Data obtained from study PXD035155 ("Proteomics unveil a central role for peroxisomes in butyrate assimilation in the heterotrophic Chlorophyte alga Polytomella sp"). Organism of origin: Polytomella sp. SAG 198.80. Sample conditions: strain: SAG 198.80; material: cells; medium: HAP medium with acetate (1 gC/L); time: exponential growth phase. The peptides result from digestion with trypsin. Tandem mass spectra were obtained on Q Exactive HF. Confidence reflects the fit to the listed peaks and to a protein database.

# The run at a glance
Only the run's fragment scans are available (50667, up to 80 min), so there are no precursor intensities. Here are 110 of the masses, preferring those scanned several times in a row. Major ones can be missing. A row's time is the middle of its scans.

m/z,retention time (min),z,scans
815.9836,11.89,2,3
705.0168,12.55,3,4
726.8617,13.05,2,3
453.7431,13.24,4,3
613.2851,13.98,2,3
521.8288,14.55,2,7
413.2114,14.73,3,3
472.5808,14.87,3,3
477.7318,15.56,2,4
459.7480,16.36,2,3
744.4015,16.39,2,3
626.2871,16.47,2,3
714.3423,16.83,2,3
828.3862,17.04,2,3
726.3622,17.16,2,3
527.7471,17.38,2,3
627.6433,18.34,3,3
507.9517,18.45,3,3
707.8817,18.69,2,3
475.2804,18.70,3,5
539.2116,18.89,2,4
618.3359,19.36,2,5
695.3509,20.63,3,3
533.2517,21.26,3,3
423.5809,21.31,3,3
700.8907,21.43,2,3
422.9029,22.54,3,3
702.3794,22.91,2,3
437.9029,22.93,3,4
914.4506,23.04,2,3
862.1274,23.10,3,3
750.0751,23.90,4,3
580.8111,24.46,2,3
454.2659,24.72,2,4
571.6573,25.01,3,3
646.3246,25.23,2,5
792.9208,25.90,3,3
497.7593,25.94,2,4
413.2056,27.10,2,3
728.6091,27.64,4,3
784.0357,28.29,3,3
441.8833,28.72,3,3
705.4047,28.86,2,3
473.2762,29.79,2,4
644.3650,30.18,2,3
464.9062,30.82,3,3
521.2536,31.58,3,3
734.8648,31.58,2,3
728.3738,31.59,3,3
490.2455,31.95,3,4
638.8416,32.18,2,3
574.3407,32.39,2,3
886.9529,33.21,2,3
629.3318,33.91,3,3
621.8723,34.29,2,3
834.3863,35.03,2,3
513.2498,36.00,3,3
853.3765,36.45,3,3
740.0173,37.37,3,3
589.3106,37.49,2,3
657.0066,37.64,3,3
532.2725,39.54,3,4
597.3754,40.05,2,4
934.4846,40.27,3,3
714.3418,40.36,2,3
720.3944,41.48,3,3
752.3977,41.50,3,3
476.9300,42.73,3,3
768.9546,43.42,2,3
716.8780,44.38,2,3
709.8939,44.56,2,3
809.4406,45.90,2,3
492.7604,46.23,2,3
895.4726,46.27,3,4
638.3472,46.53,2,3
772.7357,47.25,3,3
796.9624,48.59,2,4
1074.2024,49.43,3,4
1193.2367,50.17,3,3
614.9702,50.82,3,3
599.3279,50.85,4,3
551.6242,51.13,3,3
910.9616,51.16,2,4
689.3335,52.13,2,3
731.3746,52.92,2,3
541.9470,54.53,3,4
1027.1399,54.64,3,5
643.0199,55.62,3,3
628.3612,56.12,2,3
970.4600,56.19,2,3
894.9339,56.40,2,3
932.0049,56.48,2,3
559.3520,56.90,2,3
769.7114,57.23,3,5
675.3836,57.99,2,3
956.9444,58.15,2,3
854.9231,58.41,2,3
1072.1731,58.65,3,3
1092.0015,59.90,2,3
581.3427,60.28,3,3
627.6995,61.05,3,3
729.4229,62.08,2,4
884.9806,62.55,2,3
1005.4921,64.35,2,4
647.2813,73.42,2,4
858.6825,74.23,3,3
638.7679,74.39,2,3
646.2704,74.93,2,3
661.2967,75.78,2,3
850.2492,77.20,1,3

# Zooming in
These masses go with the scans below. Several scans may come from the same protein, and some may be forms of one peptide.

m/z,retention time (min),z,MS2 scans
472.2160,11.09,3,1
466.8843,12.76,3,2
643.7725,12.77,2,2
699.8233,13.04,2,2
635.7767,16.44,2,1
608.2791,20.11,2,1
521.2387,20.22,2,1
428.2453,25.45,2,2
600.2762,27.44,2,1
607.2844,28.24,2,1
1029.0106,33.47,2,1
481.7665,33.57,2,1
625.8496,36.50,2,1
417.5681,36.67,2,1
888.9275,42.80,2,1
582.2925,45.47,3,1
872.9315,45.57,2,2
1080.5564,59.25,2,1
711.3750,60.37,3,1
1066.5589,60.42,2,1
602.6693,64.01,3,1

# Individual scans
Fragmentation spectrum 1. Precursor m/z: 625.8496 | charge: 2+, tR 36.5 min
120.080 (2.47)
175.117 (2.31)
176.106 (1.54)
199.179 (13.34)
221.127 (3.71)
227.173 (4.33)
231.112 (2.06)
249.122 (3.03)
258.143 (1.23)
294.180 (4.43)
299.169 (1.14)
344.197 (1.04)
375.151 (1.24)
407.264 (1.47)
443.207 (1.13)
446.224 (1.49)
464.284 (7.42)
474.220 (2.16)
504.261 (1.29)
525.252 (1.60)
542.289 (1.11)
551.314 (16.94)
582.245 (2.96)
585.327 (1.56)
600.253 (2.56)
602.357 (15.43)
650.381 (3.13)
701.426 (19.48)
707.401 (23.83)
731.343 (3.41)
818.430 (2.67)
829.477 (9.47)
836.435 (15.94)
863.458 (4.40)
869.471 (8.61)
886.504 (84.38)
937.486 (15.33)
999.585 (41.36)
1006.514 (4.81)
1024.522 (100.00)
Call: IISTEGVSGLFK [near certain, 99%]
From: Mitochondrial phosphate carrier protein (PPAR00522_LOCUS16904, A0A7S0V9K2, Polytomella parva)
Peaks accounted for: 120.080 is immonium F; 199.179 is a(2); 227.173 is b(2); 258.143 is SGL internal; 294.180 is y(2); 407.264 is y(3); 464.284 is y(4); 551.314 is y(5); 650.381 is y(6); 707.401 is y(7); 818.430 is y(8)-H2O; 836.435 is y(8); 937.486 is y(9); 1006.514 is y(10)-H2O; 1024.522 is y(10)
Further peaks fit a co-eluting peptide: FTIGQVSQIVR, 2+, precursor 624.36. Ions: 175.117 is y(1); 249.122 is b(2); 602.357 is y(5); 701.426 is y(6); 829.477 is y(7); 886.504 is y(8); 999.585 is y(9)

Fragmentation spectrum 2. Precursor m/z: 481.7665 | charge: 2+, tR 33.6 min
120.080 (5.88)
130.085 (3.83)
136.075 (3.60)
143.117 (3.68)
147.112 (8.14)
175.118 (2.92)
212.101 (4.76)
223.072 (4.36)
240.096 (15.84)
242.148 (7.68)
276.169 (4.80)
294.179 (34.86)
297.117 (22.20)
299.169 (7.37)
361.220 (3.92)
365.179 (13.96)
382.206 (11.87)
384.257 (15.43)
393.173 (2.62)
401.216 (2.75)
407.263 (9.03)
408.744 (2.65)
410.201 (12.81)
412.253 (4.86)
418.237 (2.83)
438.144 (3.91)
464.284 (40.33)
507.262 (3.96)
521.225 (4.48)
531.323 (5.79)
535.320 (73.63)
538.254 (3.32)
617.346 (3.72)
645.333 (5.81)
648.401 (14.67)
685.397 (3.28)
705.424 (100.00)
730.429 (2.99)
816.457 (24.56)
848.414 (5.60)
Call: EQGLAGLFK [near certain, 99%]
From: Mitochondrial phosphate carrier protein (PPAR00522_LOCUS16904, A0A7S0V9K2, Polytomella parva)
Peaks accounted for: 120.080 is immonium F; 130.085 is y(1)-NH3; 147.112 is y(1); 240.096 is b(2)-H2O; 242.148 is GLA internal; 276.169 is y(2)-H2O; 294.179 is y(2); 297.117 is b(3)-H2O; 299.169 is QGL internal; 407.263 is y(3); 410.201 is b(4)-H2O; 464.284 is y(4); 535.320 is y(5); 538.254 is b(6)-H2O; 648.401 is y(6); 705.424 is y(7); 816.457 is y(8)-NH3

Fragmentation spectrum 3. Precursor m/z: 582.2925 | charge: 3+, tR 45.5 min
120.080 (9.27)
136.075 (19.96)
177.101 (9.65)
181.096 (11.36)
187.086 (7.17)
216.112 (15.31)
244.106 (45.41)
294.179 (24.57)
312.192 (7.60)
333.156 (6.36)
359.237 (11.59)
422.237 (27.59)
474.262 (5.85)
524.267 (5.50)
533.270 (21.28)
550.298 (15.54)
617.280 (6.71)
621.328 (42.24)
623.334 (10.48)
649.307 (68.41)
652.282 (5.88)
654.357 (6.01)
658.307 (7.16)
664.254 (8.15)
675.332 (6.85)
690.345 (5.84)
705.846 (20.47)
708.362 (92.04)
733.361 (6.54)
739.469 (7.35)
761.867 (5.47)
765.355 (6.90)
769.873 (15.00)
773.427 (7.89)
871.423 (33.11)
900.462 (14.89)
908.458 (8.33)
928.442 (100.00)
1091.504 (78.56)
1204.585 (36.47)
Call: GWVPTLYGYSAQGAFK [near certain, 99%]
From: Mitochondrial phosphate carrier protein (PPAR00522_LOCUS16904, A0A7S0V9K2, Polytomella parva)
Peaks accounted for: 120.080 is immonium F; 136.075 is immonium Y; 216.112 is a(2); 244.106 is b(2); 294.179 is y(2); 312.192 is PTL internal; 422.237 is y(4); 533.270 is y(5)-NH3; 550.298 is y(5); 621.328 is y(6); 654.357 is b(6); 690.345 is y(7)-H2O; 708.362 is y(7); 871.423 is y(8); 928.442 is y(9); 1091.504 is y(10); 1204.585 is y(11)

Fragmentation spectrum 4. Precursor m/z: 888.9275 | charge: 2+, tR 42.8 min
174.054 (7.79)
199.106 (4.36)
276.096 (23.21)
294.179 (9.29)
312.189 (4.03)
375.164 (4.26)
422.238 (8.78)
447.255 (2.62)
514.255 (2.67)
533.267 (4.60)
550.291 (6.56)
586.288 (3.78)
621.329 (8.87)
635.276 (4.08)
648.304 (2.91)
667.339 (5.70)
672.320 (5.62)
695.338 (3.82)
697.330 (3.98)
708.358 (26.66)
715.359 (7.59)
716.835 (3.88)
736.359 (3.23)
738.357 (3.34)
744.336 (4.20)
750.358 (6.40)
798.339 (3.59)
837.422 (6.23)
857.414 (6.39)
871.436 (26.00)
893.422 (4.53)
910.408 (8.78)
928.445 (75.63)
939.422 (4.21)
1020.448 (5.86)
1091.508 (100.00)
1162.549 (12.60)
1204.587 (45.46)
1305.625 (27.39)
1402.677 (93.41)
Relative to scan 3, the neutral mass is about 31.98 Da heavier. The peaks in common include scan 3's y(4), y(5), y(6), y(7), y(8), y(9), y(10) and y(11). Moved by the same mass: scan 3's b(2) to 276.096.
Call: GW(+31.99)VPTLYGYSAQGAFK [very likely, 90%]
From: Mitochondrial phosphate carrier protein (PPAR00522_LOCUS16904, A0A7S0V9K2, Polytomella parva)
Peaks accounted for: 199.106 is PT internal; 276.096 is b(2); 294.179 is y(2); 312.189 is PTL internal; 375.164 is b(3); 422.238 is y(4); 533.267 is y(5)-NH3; 550.291 is y(5); 621.329 is y(6); 695.338 is PTLYGY internal; 708.358 is y(7); 871.436 is y(8); 928.445 is y(9); 1091.508 is y(10); 1204.587 is y(11); 1305.625 is y(12); 1402.677 is y(13)

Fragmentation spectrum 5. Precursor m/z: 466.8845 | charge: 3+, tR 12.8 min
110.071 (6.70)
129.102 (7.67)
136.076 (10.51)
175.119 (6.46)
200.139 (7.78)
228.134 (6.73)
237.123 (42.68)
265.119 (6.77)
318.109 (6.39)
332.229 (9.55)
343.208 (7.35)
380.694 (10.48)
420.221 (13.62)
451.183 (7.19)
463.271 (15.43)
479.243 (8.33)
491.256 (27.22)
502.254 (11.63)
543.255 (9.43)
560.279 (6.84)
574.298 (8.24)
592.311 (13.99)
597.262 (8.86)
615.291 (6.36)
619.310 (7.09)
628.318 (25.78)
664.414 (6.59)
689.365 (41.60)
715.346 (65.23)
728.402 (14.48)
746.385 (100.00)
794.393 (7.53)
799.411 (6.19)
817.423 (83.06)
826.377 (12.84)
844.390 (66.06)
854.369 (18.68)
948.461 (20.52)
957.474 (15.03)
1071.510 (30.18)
Call: TYADMAGPEMGKK [near certain, 99%]
From: Mitochondrial phosphate carrier protein (PPAR00522_LOCUS16904, A0A7S0V9K2, Polytomella parva)
Peaks accounted for: 129.102 is y(1)-H2O; 136.076 is immonium Y; 237.123 is a(2); 265.119 is b(2); 318.109 is ADM internal; 332.229 is y(3); 451.183 is b(4); 463.271 is y(4); 543.255 is PEMGK internal; 574.298 is y(5)-H2O; 592.311 is y(5); 689.365 is y(6); 746.385 is y(7); 799.411 is y(8)-H2O; 817.423 is y(8); 948.461 is y(9)

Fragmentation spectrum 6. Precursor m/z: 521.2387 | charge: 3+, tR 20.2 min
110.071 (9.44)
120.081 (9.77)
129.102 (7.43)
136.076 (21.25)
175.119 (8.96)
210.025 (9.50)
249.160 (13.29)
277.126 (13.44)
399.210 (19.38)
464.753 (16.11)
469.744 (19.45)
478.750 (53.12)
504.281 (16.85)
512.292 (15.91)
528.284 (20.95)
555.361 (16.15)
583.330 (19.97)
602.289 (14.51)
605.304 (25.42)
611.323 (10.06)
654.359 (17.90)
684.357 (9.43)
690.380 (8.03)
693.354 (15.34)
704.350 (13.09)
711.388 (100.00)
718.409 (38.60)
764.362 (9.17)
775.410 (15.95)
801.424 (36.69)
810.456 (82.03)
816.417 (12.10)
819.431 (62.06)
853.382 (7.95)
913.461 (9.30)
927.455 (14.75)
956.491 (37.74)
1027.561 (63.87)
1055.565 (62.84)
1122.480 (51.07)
Call: (+42.01)-M(+15.99)SNNTTSNALAHSR [very likely, 90%]
From: Uncharacterized protein (PPAR00522_LOCUS5621, A0A7S0UV72, Polytomella parva)
Peaks accounted for: 110.071 is immonium H; 175.119 is y(1); 399.210 is y(3); 469.744 is y(9)-H2O²⁺; 478.750 is y(9)²⁺; 583.330 is y(5); 956.491 is y(9)

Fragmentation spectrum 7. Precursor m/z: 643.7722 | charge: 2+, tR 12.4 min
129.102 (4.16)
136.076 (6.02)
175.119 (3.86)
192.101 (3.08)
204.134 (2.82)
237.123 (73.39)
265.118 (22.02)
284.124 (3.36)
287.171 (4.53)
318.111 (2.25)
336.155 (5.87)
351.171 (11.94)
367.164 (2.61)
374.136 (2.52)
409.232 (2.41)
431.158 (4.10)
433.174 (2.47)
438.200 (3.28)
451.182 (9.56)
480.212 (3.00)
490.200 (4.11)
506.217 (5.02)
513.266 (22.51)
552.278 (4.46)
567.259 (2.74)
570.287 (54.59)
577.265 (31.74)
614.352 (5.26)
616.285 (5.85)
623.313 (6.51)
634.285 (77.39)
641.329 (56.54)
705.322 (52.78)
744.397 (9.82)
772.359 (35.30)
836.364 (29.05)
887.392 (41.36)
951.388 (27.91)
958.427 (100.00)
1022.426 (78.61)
Compared with scan 5, the neutral mass is about 112.10 Da lighter. Recurring here: scan 5's b(2) and b(4). Shifted by that mass: that scan's y(4) to 351.171 (y(3) here), y(5) to 480.212 (y(4) here), y(6) to 577.265 (y(5) here), y(7) to 634.285 (y(6) here), y(8) to 705.322 (y(7) here).
Call: TYADMAGPEM(+15.99)GK [near certain, 99%]
From: Mitochondrial phosphate carrier protein (PPAR00522_LOCUS16904, A0A7S0V9K2, Polytomella parva)
Peaks accounted for: 129.102 is y(1)-H2O; 136.076 is immonium Y; 204.134 is y(2); 237.123 is a(2); 265.118 is b(2); 284.124 is GPE internal; 287.171 is y(3)-CH4SO; 318.111 is ADM internal; 336.155 is b(3); 351.171 is y(3); 374.136 is PEM(+15.99) internal; 431.158 is GPEM(+15.99) internal; 433.174 is b(4)-H2O; 451.182 is b(4); 480.212 is y(4); 513.266 is y(5)-CH4SO; 570.287 is y(6)-CH4SO; 577.265 is y(5); 634.285 is y(6); 641.329 is y(7)-CH4SO; 705.322 is y(7); 836.364 is y(8); 887.392 is y(9)-CH4SO; 951.388 is y(9); 958.427 is y(10)-CH4SO; 1022.426 is y(10)

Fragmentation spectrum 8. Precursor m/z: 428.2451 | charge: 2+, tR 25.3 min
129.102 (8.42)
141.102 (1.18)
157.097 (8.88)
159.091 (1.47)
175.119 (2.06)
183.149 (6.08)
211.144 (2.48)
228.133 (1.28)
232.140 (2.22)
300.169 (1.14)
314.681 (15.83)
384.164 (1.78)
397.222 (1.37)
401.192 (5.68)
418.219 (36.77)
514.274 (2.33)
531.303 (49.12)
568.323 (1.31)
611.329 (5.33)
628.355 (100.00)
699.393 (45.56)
Call: GVAPLWGR [near certain, 99%]
From: Mitochondrial phosphate carrier protein (PPAR00522_LOCUS16904, A0A7S0V9K2, Polytomella parva)
Peaks accounted for: 129.102 is a(2); 157.097 is b(2); 159.091 is immonium W; 175.119 is y(1); 183.149 is PL-CO internal; 211.144 is PL internal; 228.133 is b(3); 232.140 is y(2); 300.169 is LW internal; 314.681 is y(5)²⁺; 397.222 is PLW internal; 401.192 is y(3)-NH3; 418.219 is y(3); 514.274 is y(4)-NH3; 531.303 is y(4); 611.329 is y(5)-NH3; 628.355 is y(5); 699.393 is y(6)

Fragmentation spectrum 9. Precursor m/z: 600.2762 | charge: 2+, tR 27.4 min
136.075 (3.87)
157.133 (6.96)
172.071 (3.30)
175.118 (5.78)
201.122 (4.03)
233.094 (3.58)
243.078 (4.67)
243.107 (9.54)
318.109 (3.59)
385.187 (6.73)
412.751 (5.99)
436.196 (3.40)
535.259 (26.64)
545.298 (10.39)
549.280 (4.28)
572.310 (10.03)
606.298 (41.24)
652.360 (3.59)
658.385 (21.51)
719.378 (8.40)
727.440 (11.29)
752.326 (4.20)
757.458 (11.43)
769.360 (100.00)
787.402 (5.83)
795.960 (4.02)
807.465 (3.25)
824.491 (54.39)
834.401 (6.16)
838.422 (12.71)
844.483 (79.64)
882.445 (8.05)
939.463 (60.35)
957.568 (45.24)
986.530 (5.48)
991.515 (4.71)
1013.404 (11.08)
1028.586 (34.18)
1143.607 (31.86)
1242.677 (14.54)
Call: EMGIYGLC(+57.02)TR [near certain, 99%]
From: Mitochondrial phosphate carrier protein (PPAR00522_LOCUS16904, A0A7S0V9K2, Polytomella parva)
Peaks accounted for: 136.075 is immonium Y; 175.118 is y(1); 233.094 is a(2); 243.078 is b(2)-H2O; 318.109 is b(3); 385.187 is y(6)²⁺; 436.196 is y(3); 549.280 is y(4); 606.298 is y(5); 752.326 is y(6)-NH3; 769.360 is y(6); 882.445 is y(7); 939.463 is y(8)

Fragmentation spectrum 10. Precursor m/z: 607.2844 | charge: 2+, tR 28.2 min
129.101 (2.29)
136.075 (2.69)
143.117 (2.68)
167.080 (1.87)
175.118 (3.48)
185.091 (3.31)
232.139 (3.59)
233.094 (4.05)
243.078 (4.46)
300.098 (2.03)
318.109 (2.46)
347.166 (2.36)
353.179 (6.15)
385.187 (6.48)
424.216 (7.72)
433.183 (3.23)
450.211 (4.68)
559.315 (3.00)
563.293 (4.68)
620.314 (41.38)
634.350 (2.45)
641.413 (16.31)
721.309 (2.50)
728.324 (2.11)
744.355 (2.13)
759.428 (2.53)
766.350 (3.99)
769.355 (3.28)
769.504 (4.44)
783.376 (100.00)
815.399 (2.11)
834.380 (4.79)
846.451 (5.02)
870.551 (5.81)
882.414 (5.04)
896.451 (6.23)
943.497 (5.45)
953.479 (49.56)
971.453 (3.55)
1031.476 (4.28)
Compared with scan 9, the neutral mass is about 14.02 Da heavier. Recurring here: that scan's b(3) and y(1). Shifted by that mass: scan 9's y(3) to 450.211, y(4) to 563.293, y(5) to 620.314, y(6) to 783.376, y(7) to 896.451.
Call: EMGIYGLC(+71.04)TR [likely, 75%]
From: Mitochondrial phosphate carrier protein (PPAR00522_LOCUS16904, A0A7S0V9K2, Polytomella parva), if the peptide is right
Peaks accounted for: 136.075 is immonium Y; 175.118 is y(1); 233.094 is a(2); 243.078 is b(2)-H2O; 300.098 is b(3)-H2O; 318.109 is b(3); 433.183 is y(3)-NH3; 450.211 is y(3); 563.293 is y(4); 620.314 is y(5); 766.350 is y(6)-NH3; 783.376 is y(6); 896.451 is y(7); 953.479 is y(8)

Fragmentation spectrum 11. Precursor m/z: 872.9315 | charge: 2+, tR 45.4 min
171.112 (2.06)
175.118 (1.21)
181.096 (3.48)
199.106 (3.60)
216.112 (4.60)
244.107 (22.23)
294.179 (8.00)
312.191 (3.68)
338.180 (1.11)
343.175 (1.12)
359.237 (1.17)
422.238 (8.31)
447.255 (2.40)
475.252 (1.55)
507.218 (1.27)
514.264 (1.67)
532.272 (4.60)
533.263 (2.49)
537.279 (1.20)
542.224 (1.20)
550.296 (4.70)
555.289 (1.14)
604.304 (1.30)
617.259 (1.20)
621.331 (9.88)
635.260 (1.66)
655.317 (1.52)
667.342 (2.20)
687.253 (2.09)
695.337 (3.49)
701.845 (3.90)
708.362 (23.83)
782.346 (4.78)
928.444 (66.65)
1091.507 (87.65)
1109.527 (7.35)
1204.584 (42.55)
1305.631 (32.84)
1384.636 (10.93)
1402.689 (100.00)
The same neutral mass as scan 3, at another charge and at about the same time. Shared peaks include that scan's y(2), y(4), y(5), y(6), y(7), y(9), y(10) and y(11).
Call: GWVPTLYGYSAQGAFK [near certain, 99%]
From: Mitochondrial phosphate carrier protein (PPAR00522_LOCUS16904, A0A7S0V9K2, Polytomella parva)
Peaks accounted for: 171.112 is PT-CO internal; 181.096 is PT-H2O internal; 199.106 is PT internal; 216.112 is a(2); 244.107 is b(2); 294.179 is y(2); 312.191 is PTL internal; 343.175 is b(3); 422.238 is y(4); 475.252 is PTLY internal; 532.272 is PTLYG internal; 533.263 is y(5)-NH3; 550.296 is y(5); 604.304 is y(6)-NH3; 621.331 is y(6); 695.337 is PTLYGY internal; 701.845 is y(13)²⁺; 708.362 is y(7); 928.444 is y(9); 1091.507 is y(10); 1204.584 is y(11); 1305.631 is y(12); 1402.689 is y(13)

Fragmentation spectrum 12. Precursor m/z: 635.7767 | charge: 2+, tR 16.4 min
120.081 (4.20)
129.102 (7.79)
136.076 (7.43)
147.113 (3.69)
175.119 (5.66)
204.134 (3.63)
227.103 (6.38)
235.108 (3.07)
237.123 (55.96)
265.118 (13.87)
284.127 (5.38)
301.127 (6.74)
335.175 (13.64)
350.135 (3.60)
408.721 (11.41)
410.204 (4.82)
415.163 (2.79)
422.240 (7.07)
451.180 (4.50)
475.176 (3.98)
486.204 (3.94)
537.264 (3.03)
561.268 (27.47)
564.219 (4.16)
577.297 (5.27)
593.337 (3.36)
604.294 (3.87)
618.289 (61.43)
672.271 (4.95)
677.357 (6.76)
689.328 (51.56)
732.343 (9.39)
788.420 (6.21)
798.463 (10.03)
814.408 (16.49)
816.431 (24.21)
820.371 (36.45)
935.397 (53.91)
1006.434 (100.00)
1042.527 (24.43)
Relative to scan 7, this peptide measures about 15.99 Da lighter. The peaks in common include that scan's b(2), b(4) and y(2). Moved by the same mass: scan 7's y(3) to 335.175, y(5) to 561.268, y(6) to 618.289, y(7) to 689.328, y(8) to 820.371.
Call: TYADMAGPEMGK [near certain, 99%]
From: Mitochondrial phosphate carrier protein (PPAR00522_LOCUS16904, A0A7S0V9K2, Polytomella parva)
Peaks accounted for: 129.102 is y(1)-H2O; 136.076 is immonium Y; 147.113 is y(1); 204.134 is y(2); 227.103 is PE internal; 235.108 is YA internal; 237.123 is a(2); 265.118 is b(2); 335.175 is y(3); 350.135 is YAD internal; 415.163 is GPEM internal; 451.180 is b(4); 561.268 is y(5); 618.289 is y(6); 689.328 is y(7); 820.371 is y(8); 935.397 is y(9); 1006.434 is y(10)

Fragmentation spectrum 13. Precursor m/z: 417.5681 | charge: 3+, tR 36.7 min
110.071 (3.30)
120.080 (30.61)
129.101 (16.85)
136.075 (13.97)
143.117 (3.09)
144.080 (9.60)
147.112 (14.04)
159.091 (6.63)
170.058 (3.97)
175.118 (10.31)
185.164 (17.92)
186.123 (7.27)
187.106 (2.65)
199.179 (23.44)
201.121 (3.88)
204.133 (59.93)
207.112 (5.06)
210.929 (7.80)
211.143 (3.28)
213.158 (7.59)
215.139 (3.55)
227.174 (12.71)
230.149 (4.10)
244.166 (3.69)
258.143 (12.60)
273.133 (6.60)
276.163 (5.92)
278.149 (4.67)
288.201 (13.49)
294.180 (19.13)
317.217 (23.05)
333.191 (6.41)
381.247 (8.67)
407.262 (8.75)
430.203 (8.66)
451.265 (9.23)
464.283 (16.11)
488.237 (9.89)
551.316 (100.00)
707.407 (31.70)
The same neutral mass as scan 1, at another charge and at about the same time. Shared peaks include scan 1's b(2), y(2), y(3), y(4), y(5) and y(7).
Call: IISTEGVSGLFK [near certain, 99%]
From: Mitochondrial phosphate carrier protein (PPAR00522_LOCUS16904, A0A7S0V9K2, Polytomella parva)
Peaks accounted for: 120.080 is immonium F; 129.101 is y(1)-H2O; 147.112 is y(1); 187.106 is VS internal; 199.179 is a(2); 201.121 is IS internal; 204.133 is y(3)²⁺; 227.174 is b(2); 258.143 is SGL internal; 276.163 is y(5)²⁺; 294.180 is y(2); 407.262 is y(3); 464.283 is y(4); 551.316 is y(5); 707.407 is y(7)

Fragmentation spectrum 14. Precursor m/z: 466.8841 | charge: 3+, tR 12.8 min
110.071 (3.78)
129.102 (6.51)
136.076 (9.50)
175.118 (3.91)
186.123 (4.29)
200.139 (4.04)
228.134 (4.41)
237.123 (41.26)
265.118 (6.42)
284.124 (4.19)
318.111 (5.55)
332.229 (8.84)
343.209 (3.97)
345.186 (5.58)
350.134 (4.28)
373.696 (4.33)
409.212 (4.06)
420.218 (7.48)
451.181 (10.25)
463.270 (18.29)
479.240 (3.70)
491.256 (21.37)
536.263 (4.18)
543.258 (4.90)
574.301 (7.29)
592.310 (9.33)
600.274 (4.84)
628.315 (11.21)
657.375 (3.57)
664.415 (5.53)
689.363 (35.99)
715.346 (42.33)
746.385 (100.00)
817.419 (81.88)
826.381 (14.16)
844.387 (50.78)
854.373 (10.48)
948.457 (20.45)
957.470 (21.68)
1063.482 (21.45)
Same precursor as scan 5 and at about the same time. The peaks in common include that scan's b(4), y(3), y(4), y(5), y(6), y(7), y(8) and y(9).
Call: TYADMAGPEMGKK [near certain, 99%]
From: Mitochondrial phosphate carrier protein (PPAR00522_LOCUS16904, A0A7S0V9K2, Polytomella parva)
Peaks accounted for: 129.102 is y(1)-H2O; 136.076 is immonium Y; 186.123 is GK internal; 237.123 is a(2); 265.118 is b(2); 284.124 is GPE internal; 318.111 is ADM internal; 332.229 is y(3); 345.186 is y(6)²⁺; 350.134 is YAD internal; 373.696 is y(7)²⁺; 409.212 is y(8)²⁺; 451.181 is b(4); 463.270 is y(4); 543.258 is PEMGK internal; 574.301 is y(5)-H2O; 592.310 is y(5); 689.363 is y(6); 746.385 is y(7); 817.419 is y(8); 948.457 is y(9); 1063.482 is y(10)

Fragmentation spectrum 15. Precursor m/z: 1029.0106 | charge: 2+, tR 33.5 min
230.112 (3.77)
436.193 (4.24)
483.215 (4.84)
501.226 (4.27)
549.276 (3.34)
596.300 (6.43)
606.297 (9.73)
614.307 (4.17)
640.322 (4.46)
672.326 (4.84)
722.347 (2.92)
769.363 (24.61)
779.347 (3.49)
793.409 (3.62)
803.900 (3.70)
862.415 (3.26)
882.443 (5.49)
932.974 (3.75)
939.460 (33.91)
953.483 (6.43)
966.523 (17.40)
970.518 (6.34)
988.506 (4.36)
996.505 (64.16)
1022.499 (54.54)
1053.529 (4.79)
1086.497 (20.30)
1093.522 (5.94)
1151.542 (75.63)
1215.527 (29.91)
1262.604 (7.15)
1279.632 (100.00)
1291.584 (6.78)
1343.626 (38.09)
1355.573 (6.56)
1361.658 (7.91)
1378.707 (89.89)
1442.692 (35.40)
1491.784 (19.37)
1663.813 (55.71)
Call: GATVGDIVKEM(+15.99)GIYGLC(+57.02)TR as its M+1 isotope [near certain, 99%]
From: Mitochondrial phosphate carrier protein (PPAR00522_LOCUS16904, A0A7S0V9K2, Polytomella parva)
Peaks accounted for: 230.112 is b(3); 436.193 is y(3); 483.215 is b(6)-H2O; 501.226 is b(6); 549.276 is y(4); 596.300 is b(7)-H2O; 606.297 is y(5); 614.307 is b(7); 640.322 is y(11)-CH4SO²⁺; 672.326 is y(11)²⁺; 769.363 is y(6); 882.443 is y(7); 939.460 is y(8); 953.483 is b(10)-NH3; 970.518 is b(10); 996.505 is precursor-CH4SO²⁺; 1022.499 is y(9)-CH4SO; 1086.497 is y(9); 1151.542 is y(10)-CH4SO; 1215.527 is y(10); 1279.632 is y(11)-CH4SO; 1343.626 is y(11); 1378.707 is y(12)-CH4SO; 1442.692 is y(12); 1491.784 is y(13)-CH4SO

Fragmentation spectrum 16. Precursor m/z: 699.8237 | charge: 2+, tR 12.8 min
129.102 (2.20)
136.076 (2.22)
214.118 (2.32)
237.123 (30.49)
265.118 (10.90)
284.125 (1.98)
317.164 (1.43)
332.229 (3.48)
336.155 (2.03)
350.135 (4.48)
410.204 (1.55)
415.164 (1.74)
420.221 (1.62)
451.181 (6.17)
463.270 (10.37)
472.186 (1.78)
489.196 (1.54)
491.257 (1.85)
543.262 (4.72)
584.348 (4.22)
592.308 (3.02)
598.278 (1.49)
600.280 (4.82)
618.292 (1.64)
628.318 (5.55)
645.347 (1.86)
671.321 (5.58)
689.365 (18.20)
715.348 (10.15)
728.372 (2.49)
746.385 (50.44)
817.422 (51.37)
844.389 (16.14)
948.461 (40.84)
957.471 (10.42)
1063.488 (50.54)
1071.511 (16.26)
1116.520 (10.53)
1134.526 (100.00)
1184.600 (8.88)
Same neutral mass as scan 5, at another charge and at about the same time. The peaks in common include that scan's b(4), y(3), y(4), y(5), y(6), y(7), y(8) and y(9).
Call: TYADMAGPEMGKK [near certain, 99%]
From: Mitochondrial phosphate carrier protein (PPAR00522_LOCUS16904, A0A7S0V9K2, Polytomella parva)
Peaks accounted for: 129.102 is y(1)-H2O; 136.076 is immonium Y; 237.123 is a(2); 265.118 is b(2); 284.125 is GPE internal; 317.164 is MGK internal; 332.229 is y(3); 336.155 is b(3); 350.135 is YAD internal; 415.164 is GPEM internal; 451.181 is b(4); 463.270 is y(4); 543.262 is PEMGK internal; 592.308 is y(5); 689.365 is y(6); 728.372 is y(7)-H2O; 746.385 is y(7); 817.422 is y(8); 948.461 is y(9); 1063.488 is y(10); 1116.520 is y(11)-H2O; 1134.526 is y(11)

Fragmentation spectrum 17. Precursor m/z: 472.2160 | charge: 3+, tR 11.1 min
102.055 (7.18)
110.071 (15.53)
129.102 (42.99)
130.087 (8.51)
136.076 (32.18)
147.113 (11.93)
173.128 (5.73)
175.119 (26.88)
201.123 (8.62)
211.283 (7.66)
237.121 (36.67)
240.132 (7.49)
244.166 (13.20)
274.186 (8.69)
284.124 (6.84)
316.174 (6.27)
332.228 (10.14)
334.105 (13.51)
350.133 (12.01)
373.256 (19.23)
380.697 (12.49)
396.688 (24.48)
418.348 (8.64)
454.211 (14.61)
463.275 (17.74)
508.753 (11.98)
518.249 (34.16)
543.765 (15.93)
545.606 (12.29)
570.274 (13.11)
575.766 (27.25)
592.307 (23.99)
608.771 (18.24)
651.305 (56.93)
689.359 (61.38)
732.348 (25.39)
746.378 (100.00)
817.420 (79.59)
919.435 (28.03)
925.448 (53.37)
Against scan 16, this peptide measures about 15.99 Da heavier. Recurring here: scan 16's y(3), y(4), y(5), y(6), y(7) and y(8).
Call: TYADM(+15.99)AGPEMGKK [near certain, 99%]
From: Mitochondrial phosphate carrier protein (PPAR00522_LOCUS16904, A0A7S0V9K2, Polytomella parva)
Peaks accounted for: 102.055 is immonium E; 129.102 is y(1)-H2O; 130.087 is y(1)-NH3; 136.076 is immonium Y; 147.113 is y(1); 237.121 is a(2); 284.124 is GPE internal; 332.228 is y(3); 334.105 is ADM(+15.99) internal; 350.133 is YAD internal; 463.275 is y(4); 543.765 is y(11)-CH4SO²⁺; 575.766 is y(11)²⁺; 592.307 is y(5); 689.359 is y(6); 746.378 is y(7); 817.420 is y(8)

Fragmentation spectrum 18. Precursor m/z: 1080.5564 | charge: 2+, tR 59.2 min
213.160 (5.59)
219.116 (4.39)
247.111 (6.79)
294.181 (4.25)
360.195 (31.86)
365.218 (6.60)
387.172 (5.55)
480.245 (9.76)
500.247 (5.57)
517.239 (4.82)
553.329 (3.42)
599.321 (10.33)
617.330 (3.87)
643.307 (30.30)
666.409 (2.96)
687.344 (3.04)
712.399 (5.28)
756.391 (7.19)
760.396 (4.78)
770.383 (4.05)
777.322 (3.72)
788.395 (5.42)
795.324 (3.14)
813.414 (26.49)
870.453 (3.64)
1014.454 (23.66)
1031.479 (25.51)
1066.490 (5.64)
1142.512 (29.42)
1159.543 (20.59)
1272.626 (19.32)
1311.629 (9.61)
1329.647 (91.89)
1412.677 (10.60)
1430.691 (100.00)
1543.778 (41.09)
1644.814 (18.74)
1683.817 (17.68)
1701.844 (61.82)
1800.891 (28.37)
Call: IVM(+15.99)VGTLTGLQW(+31.99)GIYDAFK [very likely, 90%]
From: Mitochondrial phosphate carrier protein (PPAR00522_LOCUS16904, A0A7S0V9K2, Polytomella parva)
Peaks accounted for: 213.160 is b(2); 219.116 is VM(+15.99)-CO internal; 247.111 is VM(+15.99) internal; 294.181 is y(2); 360.195 is b(3); 365.218 is y(3); 480.245 is y(4); 517.239 is GLQW(+31.99) internal; 599.321 is b(6)-H2O; 617.330 is b(6); 643.307 is y(5); 712.399 is b(7)-H2O; 756.391 is y(6); 813.414 is y(7); 1014.454 is y(8)-NH3; 1031.479 is y(8); 1142.512 is y(9)-NH3; 1159.543 is y(9); 1272.626 is y(10); 1311.629 is y(11)-H2O; 1329.647 is y(11); 1412.677 is y(12)-H2O; 1430.691 is y(12); 1543.778 is y(13); 1644.814 is y(14); 1701.844 is y(15)

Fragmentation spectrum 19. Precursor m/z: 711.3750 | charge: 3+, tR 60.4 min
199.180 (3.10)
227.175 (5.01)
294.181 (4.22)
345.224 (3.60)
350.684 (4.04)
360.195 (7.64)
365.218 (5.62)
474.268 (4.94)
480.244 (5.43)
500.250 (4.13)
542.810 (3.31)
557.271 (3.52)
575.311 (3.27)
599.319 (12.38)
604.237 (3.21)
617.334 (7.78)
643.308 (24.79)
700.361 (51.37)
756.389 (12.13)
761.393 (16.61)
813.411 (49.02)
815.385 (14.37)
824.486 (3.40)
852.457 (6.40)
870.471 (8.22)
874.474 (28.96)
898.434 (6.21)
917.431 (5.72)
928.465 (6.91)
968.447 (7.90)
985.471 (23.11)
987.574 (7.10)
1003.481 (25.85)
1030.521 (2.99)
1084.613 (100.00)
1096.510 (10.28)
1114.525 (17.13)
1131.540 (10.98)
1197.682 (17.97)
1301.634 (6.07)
Against scan 18, this peptide measures about 28.00 Da lighter. Recurring here: scan 18's b(3), b(6), y(2), y(3), y(4), y(5), y(6) and y(7). Shifted by that mass: scan 18's y(8) to 1003.481, y(9) to 1131.540, y(11) to 1301.634.
Call: IVM(+15.99)VGTLTGLQW(+3.99)GIYDAFK [very likely, 90%]
From: Mitochondrial phosphate carrier protein (PPAR00522_LOCUS16904, A0A7S0V9K2, Polytomella parva)
Peaks accounted for: 294.181 is y(2); 360.195 is b(3); 365.218 is y(3); 480.244 is y(4); 557.271 is y(9)-H2O²⁺; 599.319 is b(6)-H2O; 617.334 is b(6); 643.308 is y(5); 756.389 is y(6); 813.411 is y(7); 824.486 is b(9)-CH4SO; 870.471 is b(9)-H2O; 985.471 is y(8)-H2O; 1003.481 is y(8); 1114.525 is y(9)-NH3; 1131.540 is y(9); 1301.634 is y(11)

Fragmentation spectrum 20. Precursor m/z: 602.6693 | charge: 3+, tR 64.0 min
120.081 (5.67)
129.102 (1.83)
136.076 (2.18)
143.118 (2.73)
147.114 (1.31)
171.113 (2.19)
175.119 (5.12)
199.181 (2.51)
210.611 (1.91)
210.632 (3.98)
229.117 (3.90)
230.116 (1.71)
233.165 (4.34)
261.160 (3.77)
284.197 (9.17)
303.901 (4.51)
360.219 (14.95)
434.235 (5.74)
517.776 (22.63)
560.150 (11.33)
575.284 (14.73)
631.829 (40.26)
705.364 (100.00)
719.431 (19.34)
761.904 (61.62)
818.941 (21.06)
Call: unknown

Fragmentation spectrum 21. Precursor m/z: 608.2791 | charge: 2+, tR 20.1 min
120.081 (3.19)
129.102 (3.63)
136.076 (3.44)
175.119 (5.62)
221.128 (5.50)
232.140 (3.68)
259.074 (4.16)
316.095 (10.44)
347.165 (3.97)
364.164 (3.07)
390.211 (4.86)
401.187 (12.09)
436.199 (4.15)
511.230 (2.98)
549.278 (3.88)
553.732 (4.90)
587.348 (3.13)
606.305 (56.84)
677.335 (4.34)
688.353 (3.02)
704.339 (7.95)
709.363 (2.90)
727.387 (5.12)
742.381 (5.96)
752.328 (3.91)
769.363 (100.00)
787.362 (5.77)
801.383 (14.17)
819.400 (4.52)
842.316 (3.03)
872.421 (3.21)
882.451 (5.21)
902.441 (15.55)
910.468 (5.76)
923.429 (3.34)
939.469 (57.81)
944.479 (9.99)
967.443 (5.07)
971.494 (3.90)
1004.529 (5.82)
Against scan 9, the neutral mass is about 16.01 Da heavier. The peaks in common include that scan's y(1), y(3), y(4), y(5), y(6), y(7) and y(8).
Call: EM(+15.99)GIYGLC(+57.02)TR [near certain, 99%]
From: Mitochondrial phosphate carrier protein (PPAR00522_LOCUS16904, A0A7S0V9K2, Polytomella parva)
Peaks accounted for: 136.076 is immonium Y; 175.119 is y(1); 259.074 is b(2)-H2O; 316.095 is b(3)-H2O; 436.199 is y(3); 549.278 is y(4); 606.305 is y(5); 752.328 is y(6)-NH3; 769.363 is y(6); 882.451 is y(7); 939.469 is y(8)
Further peaks fit a co-eluting peptide: TLVTPPYPGDR, 2+, precursor 608.32. Ions: 347.165 is y(3); 704.339 is y(6); 801.383 is y(7); 902.441 is y(8)

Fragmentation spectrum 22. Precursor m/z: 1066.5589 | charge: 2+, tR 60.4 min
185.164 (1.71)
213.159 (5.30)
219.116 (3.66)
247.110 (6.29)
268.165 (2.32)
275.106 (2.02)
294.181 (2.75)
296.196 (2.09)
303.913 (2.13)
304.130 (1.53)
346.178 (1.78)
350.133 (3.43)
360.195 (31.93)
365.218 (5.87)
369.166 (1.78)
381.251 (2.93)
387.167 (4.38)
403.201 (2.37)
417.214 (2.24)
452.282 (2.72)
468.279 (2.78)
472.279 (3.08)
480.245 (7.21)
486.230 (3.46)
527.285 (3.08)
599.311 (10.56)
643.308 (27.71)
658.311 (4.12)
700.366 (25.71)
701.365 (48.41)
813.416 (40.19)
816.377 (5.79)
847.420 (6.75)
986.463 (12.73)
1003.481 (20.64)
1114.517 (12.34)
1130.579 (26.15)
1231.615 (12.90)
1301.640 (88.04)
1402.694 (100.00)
The same neutral mass as scan 19, in a different charge state and at about the same time. The peaks in common include scan 19's b(3), y(2), y(3), y(4), y(5), y(7), y(8) and y(11).
Call: IVM(+15.99)VGTLTGLQW(+3.99)GIYDAFK [very likely, 90%]
From: Mitochondrial phosphate carrier protein (PPAR00522_LOCUS16904, A0A7S0V9K2, Polytomella parva)
Peaks accounted for: 185.164 is a(2); 213.159 is b(2); 219.116 is VM(+15.99)-CO internal; 247.110 is VM(+15.99) internal; 294.181 is y(2); 296.196 is b(3)-CH4SO; 304.130 is M(+15.99)VG internal; 346.178 is VM(+15.99)V internal; 350.133 is YDA internal; 360.195 is b(3); 365.218 is y(3); 403.201 is VM(+15.99)VG internal; 452.282 is b(5)-CH4SO; 480.245 is y(4); 643.308 is y(5); 813.416 is y(7); 986.463 is y(8)-NH3; 1003.481 is y(8); 1114.517 is y(9)-NH3; 1301.640 is y(11); 1402.694 is y(12)

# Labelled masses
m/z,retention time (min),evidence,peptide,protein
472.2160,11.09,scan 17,TYADM(+15.99)AGPEMGKK,Mitochondrial phosphate carrier protein (A0A7S0V9K2)
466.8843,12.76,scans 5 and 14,TYADMAGPEMGKK,Mitochondrial phosphate carrier protein (A0A7S0V9K2)
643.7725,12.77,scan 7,TYADMAGPEM(+15.99)GK,Mitochondrial phosphate carrier protein (A0A7S0V9K2)
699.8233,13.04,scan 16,TYADMAGPEMGKK,Mitochondrial phosphate carrier protein (A0A7S0V9K2)
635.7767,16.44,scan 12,TYADMAGPEMGK,Mitochondrial phosphate carrier protein (A0A7S0V9K2)
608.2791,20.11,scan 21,EM(+15.99)GIYGLC(+57.02)TR,Mitochondrial phosphate carrier protein (A0A7S0V9K2)
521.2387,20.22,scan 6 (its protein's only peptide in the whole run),(+42.01)-M(+15.99)SNNTTSNALAHSR,Uncharacterized protein (A0A7S0UV72) (rests on one peptide)
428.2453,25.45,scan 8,GVAPLWGR,Mitochondrial phosphate carrier protein (A0A7S0V9K2)
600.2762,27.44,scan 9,EMGIYGLC(+57.02)TR,Mitochondrial phosphate carrier protein (A0A7S0V9K2)
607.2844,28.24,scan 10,EMGIYGLC(+71.04)TR (uncertain),"Mitochondrial phosphate carrier protein (A0A7S0V9K2), if the peptide is right"
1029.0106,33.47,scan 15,GATVGDIVKEM(+15.99)GIYGLC(+57.02)TR as its M+1 isotope,Mitochondrial phosphate carrier protein (A0A7S0V9K2)
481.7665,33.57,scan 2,EQGLAGLFK,Mitochondrial phosphate carrier protein (A0A7S0V9K2)
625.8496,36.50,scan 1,IISTEGVSGLFK,Mitochondrial phosphate carrier protein (A0A7S0V9K2)
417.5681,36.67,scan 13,IISTEGVSGLFK,Mitochondrial phosphate carrier protein (A0A7S0V9K2)
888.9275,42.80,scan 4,GW(+31.99)VPTLYGYSAQGAFK,Mitochondrial phosphate carrier protein (A0A7S0V9K2)
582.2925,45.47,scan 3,GWVPTLYGYSAQGAFK,Mitochondrial phosphate carrier protein (A0A7S0V9K2)
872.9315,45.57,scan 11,GWVPTLYGYSAQGAFK,Mitochondrial phosphate carrier protein (A0A7S0V9K2)
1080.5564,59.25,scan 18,IVM(+15.99)VGTLTGLQW(+31.99)GIYDAFK,Mitochondrial phosphate carrier protein (A0A7S0V9K2)
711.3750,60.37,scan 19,IVM(+15.99)VGTLTGLQW(+3.99)GIYDAFK,Mitochondrial phosphate carrier protein (A0A7S0V9K2)
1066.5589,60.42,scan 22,IVM(+15.99)VGTLTGLQW(+3.99)GIYDAFK,Mitochondrial phosphate carrier protein (A0A7S0V9K2)
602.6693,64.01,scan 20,unlabelled,-

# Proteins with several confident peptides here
- Scans 1, 2, 3, 4, 5, 7, 8, 9, 11, 12, 13, 14, 15, 16, 17, 18, 19, 21 and 22: 9 peptides of Mitochondrial phosphate carrier protein (PPAR00522_LOCUS16904, A0A7S0V9K2, Polytomella parva). These scans cover residues 99-123, 133-145, 193-212, 282-300 and 306-324 of its 340 residues. Scan 10 may belong here too.